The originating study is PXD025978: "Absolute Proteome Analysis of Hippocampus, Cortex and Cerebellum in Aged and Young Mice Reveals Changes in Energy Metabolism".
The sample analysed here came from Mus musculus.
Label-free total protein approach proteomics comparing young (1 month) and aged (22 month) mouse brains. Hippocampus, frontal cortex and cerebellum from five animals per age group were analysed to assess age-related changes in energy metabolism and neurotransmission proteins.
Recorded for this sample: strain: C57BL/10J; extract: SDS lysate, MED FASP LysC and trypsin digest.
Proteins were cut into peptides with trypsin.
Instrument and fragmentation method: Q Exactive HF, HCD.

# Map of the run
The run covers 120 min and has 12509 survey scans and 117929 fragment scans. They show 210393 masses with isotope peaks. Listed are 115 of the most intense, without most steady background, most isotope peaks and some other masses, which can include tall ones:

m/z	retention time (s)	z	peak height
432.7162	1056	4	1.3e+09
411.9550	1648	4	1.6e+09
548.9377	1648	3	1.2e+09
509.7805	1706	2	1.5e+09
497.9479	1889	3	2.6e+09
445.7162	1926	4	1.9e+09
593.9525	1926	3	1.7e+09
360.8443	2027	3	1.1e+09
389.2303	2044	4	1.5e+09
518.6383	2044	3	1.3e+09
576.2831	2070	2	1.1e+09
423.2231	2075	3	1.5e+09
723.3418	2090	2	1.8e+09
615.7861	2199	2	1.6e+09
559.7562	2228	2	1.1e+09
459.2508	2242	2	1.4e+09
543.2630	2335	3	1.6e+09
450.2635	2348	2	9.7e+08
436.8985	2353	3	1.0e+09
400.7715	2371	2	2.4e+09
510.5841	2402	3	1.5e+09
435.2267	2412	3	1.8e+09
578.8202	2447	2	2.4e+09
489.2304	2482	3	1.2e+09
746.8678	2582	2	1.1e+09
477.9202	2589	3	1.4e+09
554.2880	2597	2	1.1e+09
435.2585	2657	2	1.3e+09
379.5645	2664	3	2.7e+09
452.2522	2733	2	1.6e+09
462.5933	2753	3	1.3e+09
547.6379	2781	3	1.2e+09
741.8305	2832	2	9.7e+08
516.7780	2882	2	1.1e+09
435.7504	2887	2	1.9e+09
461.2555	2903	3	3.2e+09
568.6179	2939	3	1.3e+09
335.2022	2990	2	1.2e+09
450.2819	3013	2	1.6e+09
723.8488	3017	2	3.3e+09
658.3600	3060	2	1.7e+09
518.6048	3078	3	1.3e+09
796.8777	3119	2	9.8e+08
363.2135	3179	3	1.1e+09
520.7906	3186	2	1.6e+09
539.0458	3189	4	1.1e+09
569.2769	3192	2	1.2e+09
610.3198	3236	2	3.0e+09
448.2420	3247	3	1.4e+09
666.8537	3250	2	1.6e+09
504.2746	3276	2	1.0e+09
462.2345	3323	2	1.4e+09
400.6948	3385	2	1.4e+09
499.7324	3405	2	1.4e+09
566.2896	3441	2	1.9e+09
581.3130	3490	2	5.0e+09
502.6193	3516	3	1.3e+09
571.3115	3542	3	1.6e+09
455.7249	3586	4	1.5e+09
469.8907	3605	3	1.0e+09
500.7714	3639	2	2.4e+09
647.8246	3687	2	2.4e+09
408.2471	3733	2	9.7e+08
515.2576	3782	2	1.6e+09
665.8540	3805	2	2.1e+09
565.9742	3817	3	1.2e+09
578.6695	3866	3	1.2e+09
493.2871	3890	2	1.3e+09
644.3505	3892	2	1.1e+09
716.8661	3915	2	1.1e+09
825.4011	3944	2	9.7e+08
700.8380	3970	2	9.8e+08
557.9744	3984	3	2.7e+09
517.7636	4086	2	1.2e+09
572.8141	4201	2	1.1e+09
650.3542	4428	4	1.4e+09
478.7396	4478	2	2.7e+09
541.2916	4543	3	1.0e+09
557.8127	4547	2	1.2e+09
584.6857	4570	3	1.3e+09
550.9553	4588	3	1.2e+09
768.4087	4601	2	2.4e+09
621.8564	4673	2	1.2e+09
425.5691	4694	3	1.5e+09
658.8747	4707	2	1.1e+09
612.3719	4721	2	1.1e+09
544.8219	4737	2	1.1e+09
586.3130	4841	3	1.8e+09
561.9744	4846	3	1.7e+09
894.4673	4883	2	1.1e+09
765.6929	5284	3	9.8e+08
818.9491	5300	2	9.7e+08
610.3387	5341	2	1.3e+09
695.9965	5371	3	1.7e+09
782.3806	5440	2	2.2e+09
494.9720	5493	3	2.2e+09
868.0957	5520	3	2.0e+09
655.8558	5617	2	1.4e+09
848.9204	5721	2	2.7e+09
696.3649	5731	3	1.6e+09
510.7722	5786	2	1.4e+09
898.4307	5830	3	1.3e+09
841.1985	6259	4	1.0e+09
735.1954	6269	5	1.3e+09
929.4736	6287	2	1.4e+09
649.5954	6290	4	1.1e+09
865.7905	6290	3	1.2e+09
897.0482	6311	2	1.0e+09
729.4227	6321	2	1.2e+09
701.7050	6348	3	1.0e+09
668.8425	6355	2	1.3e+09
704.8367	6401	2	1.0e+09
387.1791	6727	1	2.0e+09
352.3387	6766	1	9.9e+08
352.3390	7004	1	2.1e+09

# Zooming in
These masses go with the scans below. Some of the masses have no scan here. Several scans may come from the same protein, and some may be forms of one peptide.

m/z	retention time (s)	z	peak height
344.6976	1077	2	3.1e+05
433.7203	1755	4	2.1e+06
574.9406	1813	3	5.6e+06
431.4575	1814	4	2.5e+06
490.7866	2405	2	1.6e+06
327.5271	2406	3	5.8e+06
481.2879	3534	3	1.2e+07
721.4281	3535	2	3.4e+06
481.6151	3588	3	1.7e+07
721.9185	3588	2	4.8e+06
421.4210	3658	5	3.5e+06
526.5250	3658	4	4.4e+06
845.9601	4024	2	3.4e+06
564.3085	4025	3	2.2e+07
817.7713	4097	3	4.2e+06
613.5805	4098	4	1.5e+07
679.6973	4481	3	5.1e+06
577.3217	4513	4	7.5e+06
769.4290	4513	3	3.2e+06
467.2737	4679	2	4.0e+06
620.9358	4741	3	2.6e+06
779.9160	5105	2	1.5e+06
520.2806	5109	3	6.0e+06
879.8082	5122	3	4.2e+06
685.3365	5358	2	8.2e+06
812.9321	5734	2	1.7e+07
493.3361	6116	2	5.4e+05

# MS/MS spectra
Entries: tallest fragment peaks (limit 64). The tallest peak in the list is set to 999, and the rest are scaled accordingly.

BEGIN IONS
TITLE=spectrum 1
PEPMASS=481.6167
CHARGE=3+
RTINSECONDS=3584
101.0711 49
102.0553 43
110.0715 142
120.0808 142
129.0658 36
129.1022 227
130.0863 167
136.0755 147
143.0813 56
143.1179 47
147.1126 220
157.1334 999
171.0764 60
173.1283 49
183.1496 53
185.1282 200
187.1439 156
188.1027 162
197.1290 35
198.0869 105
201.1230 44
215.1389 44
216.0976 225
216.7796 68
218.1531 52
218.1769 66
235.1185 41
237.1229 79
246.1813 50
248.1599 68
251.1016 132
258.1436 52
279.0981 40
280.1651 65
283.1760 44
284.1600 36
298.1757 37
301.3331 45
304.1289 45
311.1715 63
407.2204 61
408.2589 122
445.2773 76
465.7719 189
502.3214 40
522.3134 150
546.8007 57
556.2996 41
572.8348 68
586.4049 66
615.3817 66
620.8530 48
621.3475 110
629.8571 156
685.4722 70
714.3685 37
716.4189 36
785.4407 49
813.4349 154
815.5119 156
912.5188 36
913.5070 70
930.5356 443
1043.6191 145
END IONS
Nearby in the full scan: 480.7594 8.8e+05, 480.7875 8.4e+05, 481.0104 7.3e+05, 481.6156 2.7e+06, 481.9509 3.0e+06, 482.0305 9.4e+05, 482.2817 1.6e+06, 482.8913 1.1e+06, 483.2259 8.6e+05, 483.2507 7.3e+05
Peaks accounted for: 147.1126 = y1; 248.1599 = y2; 815.5119 = y7; 408.2589 = y7(2+); 930.5356 = y8; 465.7719 = y8(2+); 1043.6191 = y9; 522.3134 = y9(2+); 572.8348 = y10(2+); 629.8571 = y11(2+); 185.1282 = b2; 129.1022 = y1-H2O; 130.0863 = y1-NH3; 912.5188 = y8-H2O; 913.5070 = y8-NH3; 620.8530 = y11-H2O(2+); 621.3475 = y11-NH3(2+); 157.1334 = a2; 187.1439 = internal-TL-CO; 188.1027 = internal-NT-CO; 197.1290 = internal-TL-H2O; 198.0869 = internal-NT-H2O; 215.1389 = internal-TL; 216.0976 = internal-NT; 101.0711 = imm. Q
Plausible peptides:
#1 AINTLN(deam)GLRLQTK | 99%
Protein: ELAV-like protein 2 (Elavl2, Q60899) (or a close relative)

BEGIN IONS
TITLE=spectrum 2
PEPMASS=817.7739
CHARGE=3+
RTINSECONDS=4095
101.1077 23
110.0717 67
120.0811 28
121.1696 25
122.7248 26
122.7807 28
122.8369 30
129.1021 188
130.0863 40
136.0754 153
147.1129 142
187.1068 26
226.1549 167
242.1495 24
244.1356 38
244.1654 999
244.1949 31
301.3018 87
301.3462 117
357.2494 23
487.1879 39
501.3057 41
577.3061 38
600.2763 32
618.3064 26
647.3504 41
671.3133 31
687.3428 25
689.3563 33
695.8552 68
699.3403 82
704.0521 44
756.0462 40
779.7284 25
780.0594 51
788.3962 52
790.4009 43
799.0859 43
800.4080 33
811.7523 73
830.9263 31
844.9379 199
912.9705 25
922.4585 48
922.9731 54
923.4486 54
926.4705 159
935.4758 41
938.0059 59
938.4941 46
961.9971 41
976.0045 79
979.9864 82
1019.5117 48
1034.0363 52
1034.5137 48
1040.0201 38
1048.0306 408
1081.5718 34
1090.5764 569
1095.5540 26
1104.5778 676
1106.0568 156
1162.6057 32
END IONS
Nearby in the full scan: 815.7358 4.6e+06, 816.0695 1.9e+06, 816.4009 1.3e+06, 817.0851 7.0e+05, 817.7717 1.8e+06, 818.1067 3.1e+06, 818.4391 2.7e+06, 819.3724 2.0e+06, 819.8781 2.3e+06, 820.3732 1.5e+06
Peaks accounted for: 147.1129 = y1; 244.1654 = y2; 357.2494 = y3; 501.3057 = y5; 938.0059 = y18(2+); 187.1068 = b2; 577.3061 = b5; 695.8552 = b13(2+); 788.3962 = b15(2+); 844.9379 = b16(2+); 926.4705 = b17(2+); 976.0045 = b18(2+); 1019.5117 = b19(2+); 1048.0306 = b20(2+); 1104.5778 = b21(2+); 129.1021 = y1-H2O; 130.0863 = y1-NH3; 226.1549 = y2-H2O; 242.1495 = y5-H2O(2+); 687.3428 = b13-NH3(2+); 101.1077 = imm. K; 136.0754 = imm. Y
Plausible peptides:
#1 VSYARPSSASIRDANLYVSGLPK | 99%
Protein: ELAV-like protein 2 (Elavl2, Q60899) (or a close relative)

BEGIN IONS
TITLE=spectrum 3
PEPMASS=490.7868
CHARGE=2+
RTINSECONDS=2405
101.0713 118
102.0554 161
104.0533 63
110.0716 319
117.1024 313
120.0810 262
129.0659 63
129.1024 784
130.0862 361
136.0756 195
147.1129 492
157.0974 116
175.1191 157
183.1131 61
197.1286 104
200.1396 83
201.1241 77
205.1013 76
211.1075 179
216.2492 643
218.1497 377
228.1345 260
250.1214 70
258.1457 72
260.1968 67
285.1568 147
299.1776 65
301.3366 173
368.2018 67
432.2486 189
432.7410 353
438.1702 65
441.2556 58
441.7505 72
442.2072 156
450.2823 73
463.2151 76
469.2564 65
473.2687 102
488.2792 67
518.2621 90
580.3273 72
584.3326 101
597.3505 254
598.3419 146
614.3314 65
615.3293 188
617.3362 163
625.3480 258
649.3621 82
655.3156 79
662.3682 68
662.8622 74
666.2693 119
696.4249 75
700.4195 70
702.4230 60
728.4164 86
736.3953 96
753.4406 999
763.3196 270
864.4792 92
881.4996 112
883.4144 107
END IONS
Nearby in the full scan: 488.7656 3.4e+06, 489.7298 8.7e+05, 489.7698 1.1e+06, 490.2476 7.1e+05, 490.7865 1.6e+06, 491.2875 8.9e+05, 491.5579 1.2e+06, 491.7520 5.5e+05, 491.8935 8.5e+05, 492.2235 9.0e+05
Peaks accounted for: 147.1129 = y1; 450.2823 = y3; 597.3505 = y4; 299.1776 = y4(2+); 696.4249 = y5; 753.4406 = y6; 881.4996 = y7; 441.2556 = y7(2+); 228.1345 = b2; 285.1568 = b3; 129.1024 = y1-H2O; 130.0862 = y1-NH3; 580.3273 = y4-NH3; 864.4792 = y7-NH3; 432.7410 = y7-NH3(2+); 211.1075 = b2-NH3; 200.1396 = a2; 101.0713 = imm. Q; 120.0810 = imm. F
Plausible peptides:
#1 VQGVFFRK | 99%
Protein: Acylphosphatase-1 (Acyp1, P56376)

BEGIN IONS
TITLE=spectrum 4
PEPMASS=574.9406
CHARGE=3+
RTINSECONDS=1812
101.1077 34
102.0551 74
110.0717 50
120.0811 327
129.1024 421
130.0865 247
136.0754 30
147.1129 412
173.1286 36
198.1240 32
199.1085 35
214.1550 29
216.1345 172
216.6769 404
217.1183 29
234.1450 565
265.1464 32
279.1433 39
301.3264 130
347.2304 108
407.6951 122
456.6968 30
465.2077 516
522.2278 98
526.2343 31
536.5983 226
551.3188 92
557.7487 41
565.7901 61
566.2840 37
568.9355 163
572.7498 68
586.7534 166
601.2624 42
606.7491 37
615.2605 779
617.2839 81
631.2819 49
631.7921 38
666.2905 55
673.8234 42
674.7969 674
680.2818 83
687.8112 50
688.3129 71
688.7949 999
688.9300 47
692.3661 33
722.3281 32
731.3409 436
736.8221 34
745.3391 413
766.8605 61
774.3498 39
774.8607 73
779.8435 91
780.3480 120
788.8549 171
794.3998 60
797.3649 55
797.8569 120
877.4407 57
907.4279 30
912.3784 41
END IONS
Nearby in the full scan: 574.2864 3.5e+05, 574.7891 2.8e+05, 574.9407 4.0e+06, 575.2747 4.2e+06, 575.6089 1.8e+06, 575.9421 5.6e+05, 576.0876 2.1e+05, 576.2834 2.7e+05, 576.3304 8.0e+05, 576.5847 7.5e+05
Peaks accounted for: 147.1129 = y1; 234.1450 = y2; 347.2304 = y3; 551.3188 = y5; 794.3998 = y7; 536.5983 = y14(3+); 279.1433 = b4(2+); 407.6951 = b7(2+); 465.2077 = b8(2+); 522.2278 = b9(2+); 586.7534 = b10(2+); 615.2605 = b11(2+); 688.7949 = b12(2+); 745.3391 = b13(2+); 788.8549 = b14(2+); 129.1024 = y1-H2O; 130.0865 = y1-NH3; 216.1345 = y2-H2O; 217.1183 = y2-NH3; 912.3784 = b8-NH3; 456.6968 = b8-NH3(2+); 606.7491 = b11-NH3(2+); 680.2818 = b12-NH3(2+); 736.8221 = b13-NH3(2+); 779.8435 = b14-H2O(2+); 780.3480 = b14-NH3(2+); 568.9355 = precursor-H2O(3+); 101.1077 = imm. K; 102.0551 = imm. E; 120.0811 = imm. F
Plausible peptides:
#1 DRREAGEDNEGFLSK | 99%
Protein: DnaJ homolog subfamily A member 3, mitochondrial (Dnaja3, Q99M87)

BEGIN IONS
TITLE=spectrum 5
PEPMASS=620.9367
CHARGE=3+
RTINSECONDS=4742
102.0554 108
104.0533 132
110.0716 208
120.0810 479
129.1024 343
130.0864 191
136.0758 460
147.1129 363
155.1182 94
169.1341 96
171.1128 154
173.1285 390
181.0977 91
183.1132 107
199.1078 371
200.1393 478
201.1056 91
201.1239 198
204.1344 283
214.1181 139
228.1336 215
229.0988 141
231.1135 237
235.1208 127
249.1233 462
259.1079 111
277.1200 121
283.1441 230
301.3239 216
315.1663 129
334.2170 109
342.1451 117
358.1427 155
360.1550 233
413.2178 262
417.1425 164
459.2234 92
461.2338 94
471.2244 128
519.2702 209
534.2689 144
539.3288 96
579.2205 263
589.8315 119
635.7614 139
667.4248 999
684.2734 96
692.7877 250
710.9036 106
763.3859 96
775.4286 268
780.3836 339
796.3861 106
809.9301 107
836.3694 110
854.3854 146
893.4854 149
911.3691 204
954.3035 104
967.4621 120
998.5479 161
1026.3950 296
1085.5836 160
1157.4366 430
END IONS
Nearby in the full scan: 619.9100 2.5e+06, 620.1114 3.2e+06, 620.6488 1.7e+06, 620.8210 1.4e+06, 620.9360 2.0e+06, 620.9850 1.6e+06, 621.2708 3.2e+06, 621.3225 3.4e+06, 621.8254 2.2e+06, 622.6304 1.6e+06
Peaks accounted for: 147.1129 = y1; 204.1344 = y2; 911.3691 = y8; 1026.3950 = y9; 1157.4366 = y10; 579.2205 = y10(2+); 635.7614 = y11(2+); 692.7877 = y12(2+); 277.1200 = b2; 129.1024 = y1-H2O; 130.0864 = y1-NH3; 684.2734 = y12-NH3(2+); 259.1079 = b2-H2O; 360.1550 = b3-H2O; 459.2234 = b4-H2O; 102.0554 = a1; 249.1233 = a2; 315.1663 = internal-TVN; 104.0533 = imm. M; 120.0810 = imm. F
Plausible peptides:
#1 EFTVNIMDTCERCDGK | 99%
Protein: DnaJ homolog subfamily A member 3, mitochondrial (Dnaja3, Q99M87)

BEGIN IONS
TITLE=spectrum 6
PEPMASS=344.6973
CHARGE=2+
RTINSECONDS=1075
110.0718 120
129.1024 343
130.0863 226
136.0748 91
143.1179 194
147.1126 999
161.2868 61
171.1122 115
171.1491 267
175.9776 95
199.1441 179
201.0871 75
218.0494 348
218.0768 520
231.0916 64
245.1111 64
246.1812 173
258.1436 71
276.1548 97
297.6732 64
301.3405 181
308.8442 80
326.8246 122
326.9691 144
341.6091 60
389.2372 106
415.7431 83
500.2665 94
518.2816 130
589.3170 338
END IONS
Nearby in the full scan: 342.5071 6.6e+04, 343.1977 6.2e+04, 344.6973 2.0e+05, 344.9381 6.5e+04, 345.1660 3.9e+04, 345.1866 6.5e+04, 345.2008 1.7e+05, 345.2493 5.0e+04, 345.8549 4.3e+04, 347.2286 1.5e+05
Peaks accounted for: -
Plausible peptides: not identified

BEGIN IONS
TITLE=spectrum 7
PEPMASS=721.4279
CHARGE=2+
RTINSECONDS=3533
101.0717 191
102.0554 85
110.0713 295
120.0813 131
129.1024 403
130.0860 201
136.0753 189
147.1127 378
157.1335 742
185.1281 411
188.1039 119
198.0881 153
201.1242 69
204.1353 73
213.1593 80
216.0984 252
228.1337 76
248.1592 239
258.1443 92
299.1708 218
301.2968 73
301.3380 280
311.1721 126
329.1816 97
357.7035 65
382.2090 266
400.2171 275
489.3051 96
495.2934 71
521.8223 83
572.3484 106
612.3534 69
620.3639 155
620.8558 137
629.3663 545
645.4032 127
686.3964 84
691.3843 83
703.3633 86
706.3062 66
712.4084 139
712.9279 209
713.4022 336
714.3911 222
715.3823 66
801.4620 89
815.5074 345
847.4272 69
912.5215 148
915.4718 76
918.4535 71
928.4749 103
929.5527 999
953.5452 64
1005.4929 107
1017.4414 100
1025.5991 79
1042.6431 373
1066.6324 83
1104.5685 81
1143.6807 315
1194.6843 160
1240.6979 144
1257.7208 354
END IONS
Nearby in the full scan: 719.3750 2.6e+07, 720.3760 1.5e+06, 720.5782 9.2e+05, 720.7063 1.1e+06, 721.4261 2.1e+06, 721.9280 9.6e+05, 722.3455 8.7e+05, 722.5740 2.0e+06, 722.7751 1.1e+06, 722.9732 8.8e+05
Compared with scan 1, the neutral mass is about 0.99 Da lighter. The peaks in common include that scan's b2, y1, y2 and y7. Shifted by that mass, divided by the ion's charge: that scan's y8 to 929.5527, y9 to 1042.6431, y9(2+) to 521.8223, y10(2+) to 572.3484, y11(2+) to 629.3663.
Peaks accounted for: 147.1127 = y1; 248.1592 = y2; 489.3051 = y4; 645.4032 = y5; 815.5074 = y7; 929.5527 = y8; 1042.6431 = y9; 521.8223 = y9(2+); 1143.6807 = y10; 572.3484 = y10(2+); 1257.7208 = y11; 629.3663 = y11(2+); 185.1281 = b2; 299.1708 = b3; 400.2171 = b4; 953.5452 = b9; 1066.6324 = b10; 1194.6843 = b11; 129.1024 = y1-H2O; 130.0860 = y1-NH3; 912.5215 = y8-NH3; 1025.5991 = y9-NH3; 1240.6979 = y11-NH3; 620.3639 = y11-H2O(2+); 620.8558 = y11-NH3(2+); 382.2090 = b4-H2O; 495.2934 = b5-H2O; 157.1335 = a2; 188.1039 = internal-NT-CO; 198.0881 = internal-NT-H2O; 216.0984 = internal-NT; 228.1337 = internal-IN; 311.1721 = internal-INT-H2O; 329.1816 = internal-INT; 101.0717 = imm. Q
Plausible peptides:
#1 AINTLNGLRLQTK | 99%
Protein: ELAV-like protein 2 (Elavl2, Q60899) (or a close relative)

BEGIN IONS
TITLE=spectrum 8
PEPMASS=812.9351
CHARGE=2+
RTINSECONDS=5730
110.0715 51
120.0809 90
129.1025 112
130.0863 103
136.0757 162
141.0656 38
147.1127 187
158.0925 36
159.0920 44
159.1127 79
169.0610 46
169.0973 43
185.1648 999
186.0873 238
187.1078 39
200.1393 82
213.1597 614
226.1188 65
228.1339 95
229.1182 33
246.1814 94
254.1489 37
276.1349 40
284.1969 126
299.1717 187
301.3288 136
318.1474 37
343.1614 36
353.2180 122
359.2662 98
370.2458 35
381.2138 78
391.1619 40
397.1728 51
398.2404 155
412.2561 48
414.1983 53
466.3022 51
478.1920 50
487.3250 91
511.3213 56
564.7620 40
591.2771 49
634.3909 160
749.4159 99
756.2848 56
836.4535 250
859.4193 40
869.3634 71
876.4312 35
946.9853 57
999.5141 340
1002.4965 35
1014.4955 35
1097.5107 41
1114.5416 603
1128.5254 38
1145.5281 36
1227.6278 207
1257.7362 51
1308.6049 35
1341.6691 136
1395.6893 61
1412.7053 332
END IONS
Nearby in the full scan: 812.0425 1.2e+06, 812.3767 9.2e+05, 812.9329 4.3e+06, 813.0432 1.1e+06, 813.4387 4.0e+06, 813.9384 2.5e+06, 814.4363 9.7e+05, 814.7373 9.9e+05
Peaks accounted for: 147.1127 = y1; 246.1814 = y2; 359.2662 = y3; 487.3250 = y4; 634.3909 = y5; 749.4159 = y6; 836.4535 = y7; 999.5141 = y8; 1114.5416 = y9; 1227.6278 = y10; 1341.6691 = y11; 1412.7053 = y12; 213.1597 = b2; 284.1969 = b3; 398.2404 = b4; 511.3213 = b5; 129.1025 = y1-H2O; 130.0863 = y1-NH3; 1097.5107 = y9-NH3; 1395.6893 = y12-NH3; 381.2138 = b4-NH3; 859.4193 = b8-NH3; 185.1648 = a2; 370.2458 = a4; 158.0925 = internal-AN-CO; 186.0873 = internal-AN; 200.1393 = internal-NL-CO; 228.1339 = internal-NL; 229.1182 = internal-LD; 276.1349 = internal-FQ; 299.1717 = internal-IAN; 343.1614 = internal-NLD; 391.1619 = internal-DFQ; 412.2561 = internal-IANL; 414.1983 = internal-ANLD; 478.1920 = internal-SDFQ; 120.0809 = imm. F; 136.0757 = imm. Y
Plausible peptides:
#1 VIANLDYSDFQIVK | 99%
Protein: Acylphosphatase-1 (Acyp1, P56376)

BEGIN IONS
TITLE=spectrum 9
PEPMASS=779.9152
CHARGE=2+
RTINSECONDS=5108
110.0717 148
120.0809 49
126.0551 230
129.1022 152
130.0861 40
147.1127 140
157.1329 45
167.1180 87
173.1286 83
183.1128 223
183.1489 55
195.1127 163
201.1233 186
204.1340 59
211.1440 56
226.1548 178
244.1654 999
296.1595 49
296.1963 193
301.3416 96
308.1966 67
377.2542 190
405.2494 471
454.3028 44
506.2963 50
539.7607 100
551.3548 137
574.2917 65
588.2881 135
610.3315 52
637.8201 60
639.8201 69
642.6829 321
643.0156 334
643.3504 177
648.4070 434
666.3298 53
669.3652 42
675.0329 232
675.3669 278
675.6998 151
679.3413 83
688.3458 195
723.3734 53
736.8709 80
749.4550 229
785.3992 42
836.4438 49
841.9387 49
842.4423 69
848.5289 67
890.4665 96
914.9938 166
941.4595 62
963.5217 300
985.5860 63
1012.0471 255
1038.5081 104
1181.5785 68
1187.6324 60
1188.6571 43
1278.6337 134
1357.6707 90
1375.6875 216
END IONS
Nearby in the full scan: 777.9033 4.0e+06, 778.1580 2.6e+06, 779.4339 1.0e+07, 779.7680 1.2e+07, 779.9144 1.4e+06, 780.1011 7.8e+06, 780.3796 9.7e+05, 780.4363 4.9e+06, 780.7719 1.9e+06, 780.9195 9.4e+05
Peaks accounted for: 147.1127 = y1; 204.1340 = y2; 129.1022 = y1-H2O; 130.0861 = y1-NH3; 688.3458 = y6-NH3; 1357.6707 = y12-NH3; 679.3413 = y12-NH3(2+); 167.1180 = b2-H2O; 157.1329 = a2
Plausible peptides:
#1 ALAAEEIRQMLEGK | 35%
Protein: ATPase WRNIP1 (Wrnip1, Q91XU0), if the peptide is right

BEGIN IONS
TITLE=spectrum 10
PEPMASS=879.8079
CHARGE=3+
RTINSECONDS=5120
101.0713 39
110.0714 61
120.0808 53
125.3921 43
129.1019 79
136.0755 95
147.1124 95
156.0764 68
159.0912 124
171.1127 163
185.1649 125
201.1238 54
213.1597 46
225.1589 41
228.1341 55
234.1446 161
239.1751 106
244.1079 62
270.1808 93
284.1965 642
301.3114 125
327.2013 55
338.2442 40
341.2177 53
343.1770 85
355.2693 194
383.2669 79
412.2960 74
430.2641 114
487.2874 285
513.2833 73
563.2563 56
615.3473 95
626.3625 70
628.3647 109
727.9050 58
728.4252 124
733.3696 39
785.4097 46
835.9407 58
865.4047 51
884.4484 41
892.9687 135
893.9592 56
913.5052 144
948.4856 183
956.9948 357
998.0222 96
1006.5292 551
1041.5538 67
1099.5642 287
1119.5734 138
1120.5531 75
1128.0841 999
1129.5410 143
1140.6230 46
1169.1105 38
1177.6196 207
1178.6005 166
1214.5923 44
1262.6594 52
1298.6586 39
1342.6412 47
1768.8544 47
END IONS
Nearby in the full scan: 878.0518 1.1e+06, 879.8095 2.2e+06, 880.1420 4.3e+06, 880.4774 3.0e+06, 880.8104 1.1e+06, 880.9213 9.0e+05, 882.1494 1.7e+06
Peaks accounted for: 147.1124 = y1; 234.1446 = y2; 430.2641 = y4; 487.2874 = y5; 615.3473 = y6; 728.4252 = y7; 913.5052 = y9; 1041.5538 = y10; 1140.6230 = y11; 727.9050 = y14(2+); 785.4097 = y15(2+); 835.9407 = y16(2+); 892.9687 = y17(2+); 956.9948 = y18(2+); 1006.5292 = y19(2+); 1099.5642 = y20(2+); 1128.0841 = y21(2+); 1177.6196 = y22(2+); 1262.6594 = y24(2+); 171.1127 = b2; 284.1965 = b3; 383.2669 = b4; 626.3625 = b6; 129.1019 = y1-H2O; 884.4484 = y17-NH3(2+); 948.4856 = y18-NH3(2+); 998.0222 = y19-NH3(2+); 1119.5734 = y21-NH3(2+); 1169.1105 = y22-NH3(2+); 355.2693 = a4; 185.1649 = internal-LV-CO; 201.1238 = internal-TV; 213.1597 = internal-LV; 228.1341 = internal-VQ; 244.1079 = internal-GW; 270.1808 = internal-GLV; 327.2013 = internal-GLVG; 343.1770 = internal-VGW; 101.0713 = imm. Q; 159.0912 = imm. W
Plausible peptides:
#1 LGLVGWVQNTDRGTVQGQLQGPVSK | 99%
Protein: Acylphosphatase-1 (Acyp1, P56376)

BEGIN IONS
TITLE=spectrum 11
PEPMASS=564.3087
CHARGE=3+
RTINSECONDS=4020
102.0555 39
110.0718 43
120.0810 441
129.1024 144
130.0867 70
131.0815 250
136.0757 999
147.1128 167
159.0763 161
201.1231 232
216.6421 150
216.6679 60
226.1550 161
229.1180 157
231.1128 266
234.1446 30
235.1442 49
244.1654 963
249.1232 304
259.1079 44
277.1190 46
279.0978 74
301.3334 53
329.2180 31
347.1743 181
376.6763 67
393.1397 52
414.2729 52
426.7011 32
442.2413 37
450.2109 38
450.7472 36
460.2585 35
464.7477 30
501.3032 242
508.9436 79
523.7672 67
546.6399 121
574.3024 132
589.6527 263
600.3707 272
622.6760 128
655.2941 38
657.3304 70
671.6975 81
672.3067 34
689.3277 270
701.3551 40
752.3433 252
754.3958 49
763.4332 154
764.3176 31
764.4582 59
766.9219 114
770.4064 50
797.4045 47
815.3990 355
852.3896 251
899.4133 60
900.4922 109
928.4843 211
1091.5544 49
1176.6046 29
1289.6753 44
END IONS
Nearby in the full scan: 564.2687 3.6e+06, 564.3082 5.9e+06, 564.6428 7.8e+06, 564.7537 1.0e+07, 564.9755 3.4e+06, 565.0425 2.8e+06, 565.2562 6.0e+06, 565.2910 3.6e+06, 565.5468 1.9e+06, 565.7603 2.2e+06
Relative to scan 2, the neutral mass is about 760.40 Da lighter. Recurring here: scan 2's y1, y2 and y5. Shifted by that mass, divided by the ion's charge: scan 2's b16(2+) to 464.7477 (b9(2+) here).
Peaks accounted for: 147.1128 = y1; 244.1654 = y2; 414.2729 = y4; 501.3032 = y5; 600.3707 = y6; 763.4332 = y7; 766.9219 = y14(2+); 159.0763 = b2; 701.3551 = b7; 815.3990 = b8; 928.4843 = b9; 464.7477 = b9(2+); 1091.5544 = b10; 129.1024 = y1-H2O; 130.0867 = y1-NH3; 226.1550 = y2-H2O; 131.0815 = a2; 900.4922 = a9; 201.1231 = internal-SI; 136.0757 = imm. Y
Plausible peptides:
#1 SASIRDANLYVSGLPK | 99%
Protein: ELAV-like protein 2 (Elavl2, Q60899) (or a close relative)

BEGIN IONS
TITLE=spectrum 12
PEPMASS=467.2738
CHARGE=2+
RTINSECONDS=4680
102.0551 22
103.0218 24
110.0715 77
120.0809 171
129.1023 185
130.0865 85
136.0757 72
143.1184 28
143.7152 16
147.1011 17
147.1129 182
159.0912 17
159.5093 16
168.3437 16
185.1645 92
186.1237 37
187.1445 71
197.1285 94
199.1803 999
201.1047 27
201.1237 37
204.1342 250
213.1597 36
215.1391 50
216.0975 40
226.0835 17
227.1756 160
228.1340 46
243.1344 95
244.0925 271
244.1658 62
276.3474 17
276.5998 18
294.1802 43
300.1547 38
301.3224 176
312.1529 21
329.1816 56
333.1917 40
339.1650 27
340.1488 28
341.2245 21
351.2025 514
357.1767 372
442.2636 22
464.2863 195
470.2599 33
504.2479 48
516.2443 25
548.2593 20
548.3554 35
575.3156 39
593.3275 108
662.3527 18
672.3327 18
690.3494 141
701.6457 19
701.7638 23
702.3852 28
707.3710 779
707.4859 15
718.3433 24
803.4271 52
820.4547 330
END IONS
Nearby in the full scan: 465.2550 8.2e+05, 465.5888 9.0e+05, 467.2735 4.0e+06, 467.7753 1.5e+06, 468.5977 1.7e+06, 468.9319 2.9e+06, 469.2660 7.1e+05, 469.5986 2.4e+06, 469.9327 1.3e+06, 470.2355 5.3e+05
Peaks accounted for: 147.1129 = y1; 204.1342 = y2; 351.2025 = y3; 464.2863 = y4; 593.3275 = y5; 707.3710 = y6; 820.4547 = y7; 227.1756 = b2; 470.2599 = b4; 129.1023 = y1-H2O; 130.0865 = y1-NH3; 186.1237 = y2-H2O; 333.1917 = y3-H2O; 575.3156 = y5-H2O; 690.3494 = y6-NH3; 803.4271 = y7-NH3; 199.1803 = a2; 442.2636 = a4; 215.1391 = internal-EL-CO; 216.0975 = internal-NE-CO; 226.0835 = internal-NE-H2O; 228.1340 = internal-LN; 243.1344 = internal-EL; 244.0925 = internal-NE; 339.1650 = internal-LNE-H2O; 357.1767 = internal-LNE; 504.2479 = internal-NELF; 102.0551 = imm. E; 120.0809 = imm. F
Plausible peptides:
#1 LLNELFGK | 99%
Protein: Adenylate cyclase type 1 (Adcy1, O88444)

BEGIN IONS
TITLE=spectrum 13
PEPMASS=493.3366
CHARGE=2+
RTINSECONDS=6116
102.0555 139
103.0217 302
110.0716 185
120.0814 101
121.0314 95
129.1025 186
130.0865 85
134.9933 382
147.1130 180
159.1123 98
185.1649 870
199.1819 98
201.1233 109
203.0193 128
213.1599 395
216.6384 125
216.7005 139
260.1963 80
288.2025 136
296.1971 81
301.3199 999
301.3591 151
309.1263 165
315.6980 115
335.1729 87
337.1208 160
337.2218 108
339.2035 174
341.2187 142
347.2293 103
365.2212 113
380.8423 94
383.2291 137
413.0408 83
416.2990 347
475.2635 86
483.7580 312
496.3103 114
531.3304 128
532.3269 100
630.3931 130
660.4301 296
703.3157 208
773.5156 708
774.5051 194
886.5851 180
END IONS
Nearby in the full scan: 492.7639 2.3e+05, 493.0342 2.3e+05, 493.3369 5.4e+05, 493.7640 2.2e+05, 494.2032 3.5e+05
Peaks accounted for: 147.1130 = y1; 260.1963 = y2; 347.2293 = y3; 660.4301 = y6; 773.5156 = y7; 213.1599 = b2; 129.1025 = y1-H2O; 130.0865 = y1-NH3; 185.1649 = a2
Plausible peptides:
#1 VLLSLLSIK | 95%
Protein: DDB1- and CUL4-associated factor 1 (Dcaf1, Q80TR8)

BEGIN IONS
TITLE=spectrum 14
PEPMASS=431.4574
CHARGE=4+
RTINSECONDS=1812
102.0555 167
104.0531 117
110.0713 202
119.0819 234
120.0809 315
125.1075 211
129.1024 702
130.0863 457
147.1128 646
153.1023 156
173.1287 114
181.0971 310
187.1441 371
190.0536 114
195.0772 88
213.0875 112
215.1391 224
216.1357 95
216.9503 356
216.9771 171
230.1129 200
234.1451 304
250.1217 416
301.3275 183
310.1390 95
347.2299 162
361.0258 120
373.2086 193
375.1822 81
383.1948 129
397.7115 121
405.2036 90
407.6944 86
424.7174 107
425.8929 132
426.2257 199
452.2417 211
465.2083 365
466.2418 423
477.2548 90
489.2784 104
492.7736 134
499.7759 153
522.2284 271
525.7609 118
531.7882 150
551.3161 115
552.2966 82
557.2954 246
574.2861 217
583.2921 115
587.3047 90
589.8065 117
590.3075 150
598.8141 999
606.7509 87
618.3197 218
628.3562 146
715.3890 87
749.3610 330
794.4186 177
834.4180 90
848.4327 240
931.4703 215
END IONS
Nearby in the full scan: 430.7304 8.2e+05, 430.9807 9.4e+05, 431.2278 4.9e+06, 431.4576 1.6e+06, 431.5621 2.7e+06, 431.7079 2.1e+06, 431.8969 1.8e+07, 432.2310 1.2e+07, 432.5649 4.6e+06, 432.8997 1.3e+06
Same neutral mass as scan 4, in a different charge state and at about the same time. Shared peaks include scan 4's b7(2+), b8(2+), b9(2+), y1, y2, y3 and y5.
Peaks accounted for: 147.1128 = y1; 234.1451 = y2; 347.2299 = y3; 551.3161 = y5; 397.7115 = y7(2+); 407.6944 = b7(2+); 465.2083 = b8(2+); 522.2284 = b9(2+); 129.1024 = y1-H2O; 130.0863 = y1-NH3; 216.1357 = y2-H2O; 606.7509 = b11-NH3(2+); 102.0555 = imm. E; 120.0809 = imm. F
Plausible peptides:
#1 DRREAGEDNEGFLSK | 99%
Protein: DnaJ homolog subfamily A member 3, mitochondrial (Dnaja3, Q99M87)

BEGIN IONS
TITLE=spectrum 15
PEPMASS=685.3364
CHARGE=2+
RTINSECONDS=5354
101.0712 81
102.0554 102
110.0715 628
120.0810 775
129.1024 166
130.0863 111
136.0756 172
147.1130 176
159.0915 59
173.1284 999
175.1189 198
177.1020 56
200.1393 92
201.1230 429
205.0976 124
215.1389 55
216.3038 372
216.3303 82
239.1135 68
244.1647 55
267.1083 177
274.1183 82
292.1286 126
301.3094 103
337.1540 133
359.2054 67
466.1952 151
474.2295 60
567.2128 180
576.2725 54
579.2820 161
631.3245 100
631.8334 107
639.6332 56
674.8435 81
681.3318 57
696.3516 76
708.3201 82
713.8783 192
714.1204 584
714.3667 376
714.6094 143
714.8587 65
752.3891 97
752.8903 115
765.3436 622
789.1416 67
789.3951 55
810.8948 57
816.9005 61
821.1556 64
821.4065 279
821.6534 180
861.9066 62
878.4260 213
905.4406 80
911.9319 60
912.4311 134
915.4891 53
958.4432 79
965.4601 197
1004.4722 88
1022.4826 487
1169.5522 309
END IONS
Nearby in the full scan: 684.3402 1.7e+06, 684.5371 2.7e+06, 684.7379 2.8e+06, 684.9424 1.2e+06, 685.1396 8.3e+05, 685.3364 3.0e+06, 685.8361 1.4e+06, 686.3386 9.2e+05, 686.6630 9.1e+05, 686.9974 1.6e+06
Peaks accounted for: 147.1130 = y1; 337.1540 = y3; 466.1952 = y4; 579.2820 = y5; 708.3201 = y6; 765.3436 = y7; 878.4260 = y8; 965.4601 = y9; 1022.4826 = y10; 1169.5522 = y11; 201.1230 = b2; 129.1024 = y1-H2O; 130.0863 = y1-NH3; 1004.4722 = y10-H2O; 576.2725 = y11-H2O(2+); 474.2295 = b5-H2O; 173.1284 = a2; 177.1020 = internal-FG-CO; 205.0976 = internal-FG; 274.1183 = internal-FGS-H2O; 292.1286 = internal-FGS; 102.0554 = imm. E; 120.0810 = imm. F
Plausible peptides:
#1 SLFGSIGEIESCK | 99%
Protein: ELAV-like protein 2 (Elavl2, Q60899) (or a close relative)

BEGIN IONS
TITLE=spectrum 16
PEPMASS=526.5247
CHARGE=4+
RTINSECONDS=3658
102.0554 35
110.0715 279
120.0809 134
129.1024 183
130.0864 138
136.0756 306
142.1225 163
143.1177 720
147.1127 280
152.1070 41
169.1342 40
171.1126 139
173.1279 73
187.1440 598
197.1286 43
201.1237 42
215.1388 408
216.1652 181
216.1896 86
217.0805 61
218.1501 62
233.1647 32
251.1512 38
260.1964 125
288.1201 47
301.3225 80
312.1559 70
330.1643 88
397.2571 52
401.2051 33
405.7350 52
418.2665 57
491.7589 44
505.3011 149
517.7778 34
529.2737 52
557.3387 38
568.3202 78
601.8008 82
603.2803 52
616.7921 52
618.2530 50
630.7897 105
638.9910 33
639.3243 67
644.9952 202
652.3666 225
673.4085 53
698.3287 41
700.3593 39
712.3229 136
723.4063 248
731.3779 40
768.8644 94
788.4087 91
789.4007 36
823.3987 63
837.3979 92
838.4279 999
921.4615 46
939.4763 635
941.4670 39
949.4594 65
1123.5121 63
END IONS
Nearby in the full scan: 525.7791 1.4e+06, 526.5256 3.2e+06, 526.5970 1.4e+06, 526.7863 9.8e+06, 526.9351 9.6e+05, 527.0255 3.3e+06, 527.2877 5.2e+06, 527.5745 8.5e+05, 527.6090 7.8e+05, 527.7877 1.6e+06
Peaks accounted for: 147.1127 = y1; 260.1964 = y2; 397.2571 = y3; 673.4085 = y5; 405.7350 = y6(2+); 491.7589 = y8(2+); 601.8008 = y10(2+); 644.9952 = y16(3+); 171.1126 = b2; 129.1024 = y1-H2O; 130.0864 = y1-NH3; 143.1177 = a2; 568.3202 = internal-PRINS; 731.3779 = internal-PRINSY; 110.0715 = imm. H; 136.0756 = imm. Y
Plausible peptides:
#1 GIPRINSYGYGDHYIHIK | 90%
Protein: DnaJ homolog subfamily A member 3, mitochondrial (Dnaja3, Q99M87)

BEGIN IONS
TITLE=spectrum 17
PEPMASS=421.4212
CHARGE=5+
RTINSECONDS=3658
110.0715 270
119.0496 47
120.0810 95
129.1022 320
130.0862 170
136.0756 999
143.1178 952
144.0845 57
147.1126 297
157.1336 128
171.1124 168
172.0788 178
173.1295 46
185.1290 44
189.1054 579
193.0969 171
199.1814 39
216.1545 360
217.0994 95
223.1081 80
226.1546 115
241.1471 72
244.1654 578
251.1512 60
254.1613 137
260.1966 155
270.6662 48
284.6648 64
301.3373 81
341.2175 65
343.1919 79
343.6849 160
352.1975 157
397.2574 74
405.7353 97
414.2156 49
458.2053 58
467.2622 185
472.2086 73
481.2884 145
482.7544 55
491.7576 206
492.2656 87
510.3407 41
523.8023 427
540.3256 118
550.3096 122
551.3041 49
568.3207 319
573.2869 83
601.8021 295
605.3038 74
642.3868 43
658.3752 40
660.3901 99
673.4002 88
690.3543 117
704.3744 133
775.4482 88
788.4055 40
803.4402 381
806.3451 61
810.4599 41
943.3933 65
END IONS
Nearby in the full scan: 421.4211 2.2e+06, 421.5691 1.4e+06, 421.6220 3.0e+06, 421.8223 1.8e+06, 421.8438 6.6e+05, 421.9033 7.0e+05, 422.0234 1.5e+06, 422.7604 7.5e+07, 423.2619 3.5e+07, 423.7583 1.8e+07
Same neutral mass as scan 16, in a different charge state and at about the same time. Recurring here: that scan's b2, y1, y2, y3, y5, y6(2+), y8(2+) and y10(2+).
Peaks accounted for: 147.1126 = y1; 260.1966 = y2; 397.2574 = y3; 510.3407 = y4; 673.4002 = y5; 810.4599 = y6; 405.7353 = y6(2+); 491.7576 = y8(2+); 573.2869 = y9(2+); 601.8021 = y10(2+); 171.1124 = b2; 129.1022 = y1-H2O; 130.0862 = y1-NH3; 482.7544 = y8-H2O(2+); 143.1178 = a2; 414.2156 = internal-HYI; 481.2884 = internal-PRIN; 568.3207 = internal-PRINS; 110.0715 = imm. H; 136.0756 = imm. Y
Plausible peptides:
#1 GIPRINSYGYGDHYIHIK | 99%
Protein: DnaJ homolog subfamily A member 3, mitochondrial (Dnaja3, Q99M87)

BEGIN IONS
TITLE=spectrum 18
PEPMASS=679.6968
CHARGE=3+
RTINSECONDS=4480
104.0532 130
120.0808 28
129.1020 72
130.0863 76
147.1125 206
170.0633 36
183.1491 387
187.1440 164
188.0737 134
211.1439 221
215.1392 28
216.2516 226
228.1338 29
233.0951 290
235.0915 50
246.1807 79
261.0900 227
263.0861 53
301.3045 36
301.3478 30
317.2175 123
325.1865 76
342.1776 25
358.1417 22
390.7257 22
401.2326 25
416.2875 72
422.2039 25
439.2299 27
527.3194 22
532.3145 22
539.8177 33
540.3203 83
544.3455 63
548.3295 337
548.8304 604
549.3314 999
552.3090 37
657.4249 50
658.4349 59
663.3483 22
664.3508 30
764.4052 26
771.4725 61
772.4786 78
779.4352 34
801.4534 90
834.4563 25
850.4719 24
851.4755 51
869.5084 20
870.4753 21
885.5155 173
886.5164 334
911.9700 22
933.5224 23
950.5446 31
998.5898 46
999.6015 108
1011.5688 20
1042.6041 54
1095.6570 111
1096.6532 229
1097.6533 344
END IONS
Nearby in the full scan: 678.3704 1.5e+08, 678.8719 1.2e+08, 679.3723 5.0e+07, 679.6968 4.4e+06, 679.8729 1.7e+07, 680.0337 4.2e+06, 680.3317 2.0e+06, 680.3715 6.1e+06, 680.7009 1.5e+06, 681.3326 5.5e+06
Peaks accounted for: 147.1125 = y1; 532.3145 = y5; 801.4534 = y8; 401.2326 = y8(2+); 1042.6041 = y11; 911.9700 = y19(2+); 215.1392 = b2; 129.1020 = y1-H2O; 130.0863 = y1-NH3; 187.1440 = a2; 104.0532 = imm. M
Plausible peptides:
#1 TIGSTYMAAVGLAPTAGTRAK | 90%
Protein: Adenylate cyclase type 1 (Adcy1, O88444)
Likely also present: MEPLNNLQVAVK [z=2] - 246.1807 = y2; 261.0900 = b2; 317.2175 = y3; 358.1417 = b3; 416.2875 = y4; 544.3455 = y5; 657.4249 = y6; 771.4725 = y7; 885.5155 = y8; 1095.6570 = y10

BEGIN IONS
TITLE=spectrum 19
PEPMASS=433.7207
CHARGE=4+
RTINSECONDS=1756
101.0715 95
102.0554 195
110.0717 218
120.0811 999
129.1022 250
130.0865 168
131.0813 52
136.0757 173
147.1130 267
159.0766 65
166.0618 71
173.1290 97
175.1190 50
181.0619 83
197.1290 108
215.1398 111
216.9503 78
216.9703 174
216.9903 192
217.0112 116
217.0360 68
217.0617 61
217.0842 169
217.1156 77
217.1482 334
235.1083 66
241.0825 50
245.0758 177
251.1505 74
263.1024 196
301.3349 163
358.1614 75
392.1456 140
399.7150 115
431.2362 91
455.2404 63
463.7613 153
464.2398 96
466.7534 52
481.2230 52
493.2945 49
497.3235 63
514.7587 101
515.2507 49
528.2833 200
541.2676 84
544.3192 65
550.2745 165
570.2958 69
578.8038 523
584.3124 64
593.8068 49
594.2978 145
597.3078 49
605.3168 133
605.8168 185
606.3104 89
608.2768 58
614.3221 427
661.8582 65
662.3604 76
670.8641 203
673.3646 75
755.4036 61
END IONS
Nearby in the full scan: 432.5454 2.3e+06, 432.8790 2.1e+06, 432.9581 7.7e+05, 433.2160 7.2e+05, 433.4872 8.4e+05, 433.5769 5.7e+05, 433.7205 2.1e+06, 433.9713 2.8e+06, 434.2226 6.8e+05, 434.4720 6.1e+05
Peaks accounted for: 147.1130 = y1; 463.7613 = y7(2+); 528.2833 = y8(2+); 578.8038 = y9(2+); 614.3221 = y10(2+); 670.8641 = y11(2+); 263.1024 = b2; 392.1456 = b3; 129.1022 = y1-H2O; 130.0865 = y1-NH3; 570.2958 = y9-NH3(2+); 605.3168 = y10-H2O(2+); 661.8582 = y11-H2O(2+); 235.1083 = a2; 217.0842 = internal-DE-CO; 245.0758 = internal-DE; 358.1614 = internal-DEL; 102.0554 = imm. E; 110.0717 = imm. H; 120.0811 = imm. F; 605.8168 = y10-H2O(2+) iso1; 662.3604 = y11-H2O(2+) iso1
Plausible peptides:
#1 FDELATENHCRRIK | 99%
Protein: Adenylate cyclase type 1 (Adcy1, O88444)

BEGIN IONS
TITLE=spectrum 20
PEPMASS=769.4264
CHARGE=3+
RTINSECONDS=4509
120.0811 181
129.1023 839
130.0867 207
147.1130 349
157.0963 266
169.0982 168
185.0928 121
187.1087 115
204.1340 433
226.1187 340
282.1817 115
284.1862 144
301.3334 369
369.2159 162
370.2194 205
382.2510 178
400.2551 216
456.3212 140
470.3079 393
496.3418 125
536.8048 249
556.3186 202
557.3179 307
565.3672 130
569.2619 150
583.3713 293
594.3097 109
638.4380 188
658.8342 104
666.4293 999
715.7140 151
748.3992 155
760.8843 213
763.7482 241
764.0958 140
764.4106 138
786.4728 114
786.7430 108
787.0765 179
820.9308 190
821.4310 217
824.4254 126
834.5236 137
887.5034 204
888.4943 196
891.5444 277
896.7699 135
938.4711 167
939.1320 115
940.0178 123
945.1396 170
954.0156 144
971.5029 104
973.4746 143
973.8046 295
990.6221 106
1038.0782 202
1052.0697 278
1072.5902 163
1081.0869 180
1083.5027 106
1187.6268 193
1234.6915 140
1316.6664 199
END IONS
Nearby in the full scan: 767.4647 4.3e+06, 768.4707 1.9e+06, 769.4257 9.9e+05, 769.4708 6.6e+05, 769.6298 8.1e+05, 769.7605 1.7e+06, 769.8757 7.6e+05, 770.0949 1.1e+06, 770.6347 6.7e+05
Peaks accounted for: 147.1130 = y1; 204.1340 = y2; 400.2551 = y4; 786.4728 = y7; 887.5034 = y8; 1072.5902 = y10; 536.8048 = y10(2+); 1187.6268 = y11; 594.3097 = y11(2+); 1316.6664 = y12; 658.8342 = y12(2+); 820.9308 = y16(2+); 470.3079 = b4; 284.1862 = b5(2+); 666.4293 = b6; 382.2510 = b7(2+); 834.5236 = b8; 891.5444 = b9; 990.6221 = b10; 1234.6915 = b12; 888.4943 = b17(2+); 954.0156 = b18(2+); 1052.0697 = b20(2+); 129.1023 = y1-H2O; 130.0867 = y1-NH3; 187.1087 = y2-NH3; 120.0811 = b2-NH3(2+); 638.4380 = a6; 763.7482 = precursor-NH3(3+); 157.0963 = internal-GV; 169.0982 = internal-PA; 226.1187 = internal-PAG; 569.2619 = internal-PAGVED; 821.4310 = y16(2+) iso1
Plausible peptides:
#1 RVTIPVPAGVEDGQTVRMPVGK | 99%
Protein: DnaJ homolog subfamily A member 3, mitochondrial (Dnaja3, Q99M87)

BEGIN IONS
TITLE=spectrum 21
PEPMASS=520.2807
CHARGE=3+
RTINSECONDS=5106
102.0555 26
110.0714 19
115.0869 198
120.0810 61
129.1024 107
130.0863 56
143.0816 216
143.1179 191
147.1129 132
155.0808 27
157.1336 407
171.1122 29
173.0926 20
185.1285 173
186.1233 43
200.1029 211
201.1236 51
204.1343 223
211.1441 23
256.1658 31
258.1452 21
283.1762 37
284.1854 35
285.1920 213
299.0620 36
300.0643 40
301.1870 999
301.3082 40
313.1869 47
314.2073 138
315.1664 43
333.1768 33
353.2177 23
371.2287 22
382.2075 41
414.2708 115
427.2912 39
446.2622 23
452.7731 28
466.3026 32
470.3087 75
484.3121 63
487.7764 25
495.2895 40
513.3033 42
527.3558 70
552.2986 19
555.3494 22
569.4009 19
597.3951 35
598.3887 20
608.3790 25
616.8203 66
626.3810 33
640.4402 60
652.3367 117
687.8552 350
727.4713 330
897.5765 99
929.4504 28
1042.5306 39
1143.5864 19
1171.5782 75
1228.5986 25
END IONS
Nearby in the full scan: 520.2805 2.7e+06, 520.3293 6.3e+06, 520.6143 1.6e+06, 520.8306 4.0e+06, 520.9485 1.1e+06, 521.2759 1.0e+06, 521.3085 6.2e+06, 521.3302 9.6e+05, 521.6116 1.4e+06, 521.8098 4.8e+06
Peaks accounted for: 147.1129 = y1; 204.1343 = y2; 333.1768 = y3; 446.2622 = y4; 487.7764 = y8(2+); 552.2986 = y9(2+); 616.8203 = y10(2+); 652.3367 = y11(2+); 687.8552 = y12(2+); 185.1285 = b2; 256.1658 = b3; 129.1024 = y1-H2O; 130.0863 = y1-NH3; 186.1233 = y2-H2O; 315.1664 = y3-H2O; 157.1336 = a2; 102.0555 = imm. E
Plausible peptides:
#1 ALAAEEIRQMLEGK | 99%
Protein: ATPase WRNIP1 (Wrnip1, Q91XU0)

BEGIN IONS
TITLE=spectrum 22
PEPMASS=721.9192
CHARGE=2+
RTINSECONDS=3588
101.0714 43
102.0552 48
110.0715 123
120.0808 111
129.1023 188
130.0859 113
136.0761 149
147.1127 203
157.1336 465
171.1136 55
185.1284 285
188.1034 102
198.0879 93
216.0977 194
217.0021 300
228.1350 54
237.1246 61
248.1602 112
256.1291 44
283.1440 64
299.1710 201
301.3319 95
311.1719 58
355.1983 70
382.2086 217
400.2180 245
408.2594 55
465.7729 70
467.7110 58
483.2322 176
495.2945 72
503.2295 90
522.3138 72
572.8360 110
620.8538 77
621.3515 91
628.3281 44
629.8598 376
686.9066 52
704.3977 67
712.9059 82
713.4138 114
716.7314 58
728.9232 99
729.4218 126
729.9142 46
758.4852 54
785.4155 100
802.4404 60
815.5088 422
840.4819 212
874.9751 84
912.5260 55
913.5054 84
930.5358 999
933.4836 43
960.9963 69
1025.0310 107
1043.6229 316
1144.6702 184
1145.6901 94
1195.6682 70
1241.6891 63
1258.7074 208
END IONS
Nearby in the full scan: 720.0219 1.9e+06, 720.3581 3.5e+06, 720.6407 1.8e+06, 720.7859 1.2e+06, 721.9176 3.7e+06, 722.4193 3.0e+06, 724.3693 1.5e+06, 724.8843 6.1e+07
The same neutral mass as scan 1, in a different charge state and at about the same time. Recurring here: that scan's y7, y7(2+), y8, y8(2+), y9, y9(2+), y10(2+) and y11(2+).
Peaks accounted for: 147.1127 = y1; 248.1602 = y2; 758.4852 = y6; 815.5088 = y7; 408.2594 = y7(2+); 930.5358 = y8; 465.7729 = y8(2+); 1043.6229 = y9; 522.3138 = y9(2+); 1144.6702 = y10; 572.8360 = y10(2+); 1258.7074 = y11; 629.8598 = y11(2+); 185.1284 = b2; 299.1710 = b3; 400.2180 = b4; 628.3281 = b6; 1195.6682 = b11; 129.1023 = y1-H2O; 130.0859 = y1-NH3; 912.5260 = y8-H2O; 913.5054 = y8-NH3; 1241.6891 = y11-NH3; 620.8538 = y11-H2O(2+); 621.3515 = y11-NH3(2+); 382.2086 = b4-H2O; 495.2945 = b5-H2O; 157.1336 = a2; 712.9059 = precursor-H2O(2+); 713.4138 = precursor-NH3(2+); 171.1136 = internal-GL; 188.1034 = internal-NT-CO; 198.0879 = internal-NT-H2O; 216.0977 = internal-NT; 228.1350 = internal-IN; 101.0714 = imm. Q
Plausible peptides:
#1 AINTLN(deam)GLRLQTK | 99%
Protein: ELAV-like protein 2 (Elavl2, Q60899) (or a close relative)

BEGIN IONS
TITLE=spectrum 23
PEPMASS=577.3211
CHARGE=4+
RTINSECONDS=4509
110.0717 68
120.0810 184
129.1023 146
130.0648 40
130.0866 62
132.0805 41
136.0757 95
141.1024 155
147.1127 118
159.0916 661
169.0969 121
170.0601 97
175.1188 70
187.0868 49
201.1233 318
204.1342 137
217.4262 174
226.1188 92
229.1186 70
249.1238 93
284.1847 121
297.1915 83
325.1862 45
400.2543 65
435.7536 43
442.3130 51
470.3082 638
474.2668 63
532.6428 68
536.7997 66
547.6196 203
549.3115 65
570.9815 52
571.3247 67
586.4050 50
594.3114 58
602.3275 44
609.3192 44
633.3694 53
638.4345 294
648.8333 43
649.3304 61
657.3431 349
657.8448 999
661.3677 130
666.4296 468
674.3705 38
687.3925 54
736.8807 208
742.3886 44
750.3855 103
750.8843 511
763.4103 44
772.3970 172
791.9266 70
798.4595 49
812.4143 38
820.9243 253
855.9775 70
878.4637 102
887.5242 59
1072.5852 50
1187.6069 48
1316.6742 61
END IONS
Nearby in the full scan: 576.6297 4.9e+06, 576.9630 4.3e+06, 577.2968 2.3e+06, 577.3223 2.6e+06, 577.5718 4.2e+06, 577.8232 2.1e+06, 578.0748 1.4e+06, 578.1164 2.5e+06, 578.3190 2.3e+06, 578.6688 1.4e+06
Same neutral mass as scan 20, at another charge and at about the same time. The peaks in common include that scan's y2, y4, y10, y10(2+), y11, y11(2+), y12 and y16(2+).
Peaks accounted for: 147.1127 = y1; 204.1342 = y2; 400.2543 = y4; 687.3925 = y6; 1072.5852 = y10; 536.7997 = y10(2+); 1187.6069 = y11; 594.3114 = y11(2+); 1316.6742 = y12; 736.8807 = y14(2+); 772.3970 = y15(2+); 820.9243 = y16(2+); 547.6196 = y16(3+); 470.3082 = b4; 284.1847 = b5(2+); 666.4296 = b6; 129.1023 = y1-H2O; 130.0866 = y1-NH3; 812.4143 = y16-NH3(2+); 120.0810 = b2-NH3(2+); 442.3130 = a4; 638.4345 = a6; 226.1188 = internal-PAG; 325.1862 = internal-VPAG
Plausible peptides:
#1 RVTIPVPAGVEDGQTVRMPVGK | 99%
Protein: DnaJ homolog subfamily A member 3, mitochondrial (Dnaja3, Q99M87)

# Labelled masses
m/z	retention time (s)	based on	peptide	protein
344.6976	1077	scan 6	no label	-
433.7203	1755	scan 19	FDELATENHCRRIK	Adcy1
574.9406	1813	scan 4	DRREAGEDNEGFLSK	Dnaja3
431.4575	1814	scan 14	DRREAGEDNEGFLSK	Dnaja3
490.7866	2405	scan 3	VQGVFFRK	Acyp1
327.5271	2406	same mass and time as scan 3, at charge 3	VQGVFFRK	Acyp1
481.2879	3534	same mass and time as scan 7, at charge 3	AINTLNGLRLQTK	Elavl2 (or a close relative)
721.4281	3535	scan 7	AINTLNGLRLQTK	Elavl2 (or a close relative)
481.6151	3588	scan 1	AINTLN(deam)GLRLQTK	Elavl2 (or a close relative)
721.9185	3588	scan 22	AINTLN(deam)GLRLQTK	Elavl2 (or a close relative)
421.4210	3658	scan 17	GIPRINSYGYGDHYIHIK	Dnaja3
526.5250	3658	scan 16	GIPRINSYGYGDHYIHIK	Dnaja3
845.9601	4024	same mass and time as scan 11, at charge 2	SASIRDANLYVSGLPK	Elavl2 (or a close relative)
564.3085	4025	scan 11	SASIRDANLYVSGLPK	Elavl2 (or a close relative)
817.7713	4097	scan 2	VSYARPSSASIRDANLYVSGLPK	Elavl2 (or a close relative)
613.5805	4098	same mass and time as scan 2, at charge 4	VSYARPSSASIRDANLYVSGLPK	Elavl2 (or a close relative)
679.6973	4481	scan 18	TIGSTYMAAVGLAPTAGTRAK	Adcy1
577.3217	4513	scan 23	RVTIPVPAGVEDGQTVRMPVGK	Dnaja3
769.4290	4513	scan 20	RVTIPVPAGVEDGQTVRMPVGK	Dnaja3
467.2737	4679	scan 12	LLNELFGK	Adcy1
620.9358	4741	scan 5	EFTVNIMDTCERCDGK	Dnaja3
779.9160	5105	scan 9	ALAAEEIRQMLEGK (only a guess)	Wrnip1, if the peptide is right
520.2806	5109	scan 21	ALAAEEIRQMLEGK	Wrnip1
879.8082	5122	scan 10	LGLVGWVQNTDRGTVQGQLQGPVSK	Acyp1
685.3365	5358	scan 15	SLFGSIGEIESCK	Elavl2 (or a close relative)
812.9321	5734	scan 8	VIANLDYSDFQIVK	Acyp1
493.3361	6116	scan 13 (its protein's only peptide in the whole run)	VLLSLLSIK	Dcaf1 (rests on one peptide)

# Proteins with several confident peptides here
- Scans 1, 2, 7, 11, 15 and 22: 4 peptides of ELAV-like protein 2 (Elavl2, Q60899). These scans cover residues 57-69, 96-108 and 112-134 of its 360 residues. Each could also come from a close relative.
- Scans 3, 8 and 10: 3 peptides of Acylphosphatase-1 (Acyp1, P56376). These scans cover residues 18-25, 34-58 and 86-99 of its 99 residues.
- Scans 4, 5, 14, 16, 17, 20 and 23: 4 peptides of DnaJ homolog subfamily A member 3, mitochondrial (Dnaja3, Q99M87). These scans cover residues 227-242, 303-324, 392-409 and 459-473 of its 480 residues.
- Scans 12, 18 and 19: 3 peptides of Adenylate cyclase type 1 (Adcy1, O88444). These scans cover residues 326-347 and 920-940 of its 1118 residues.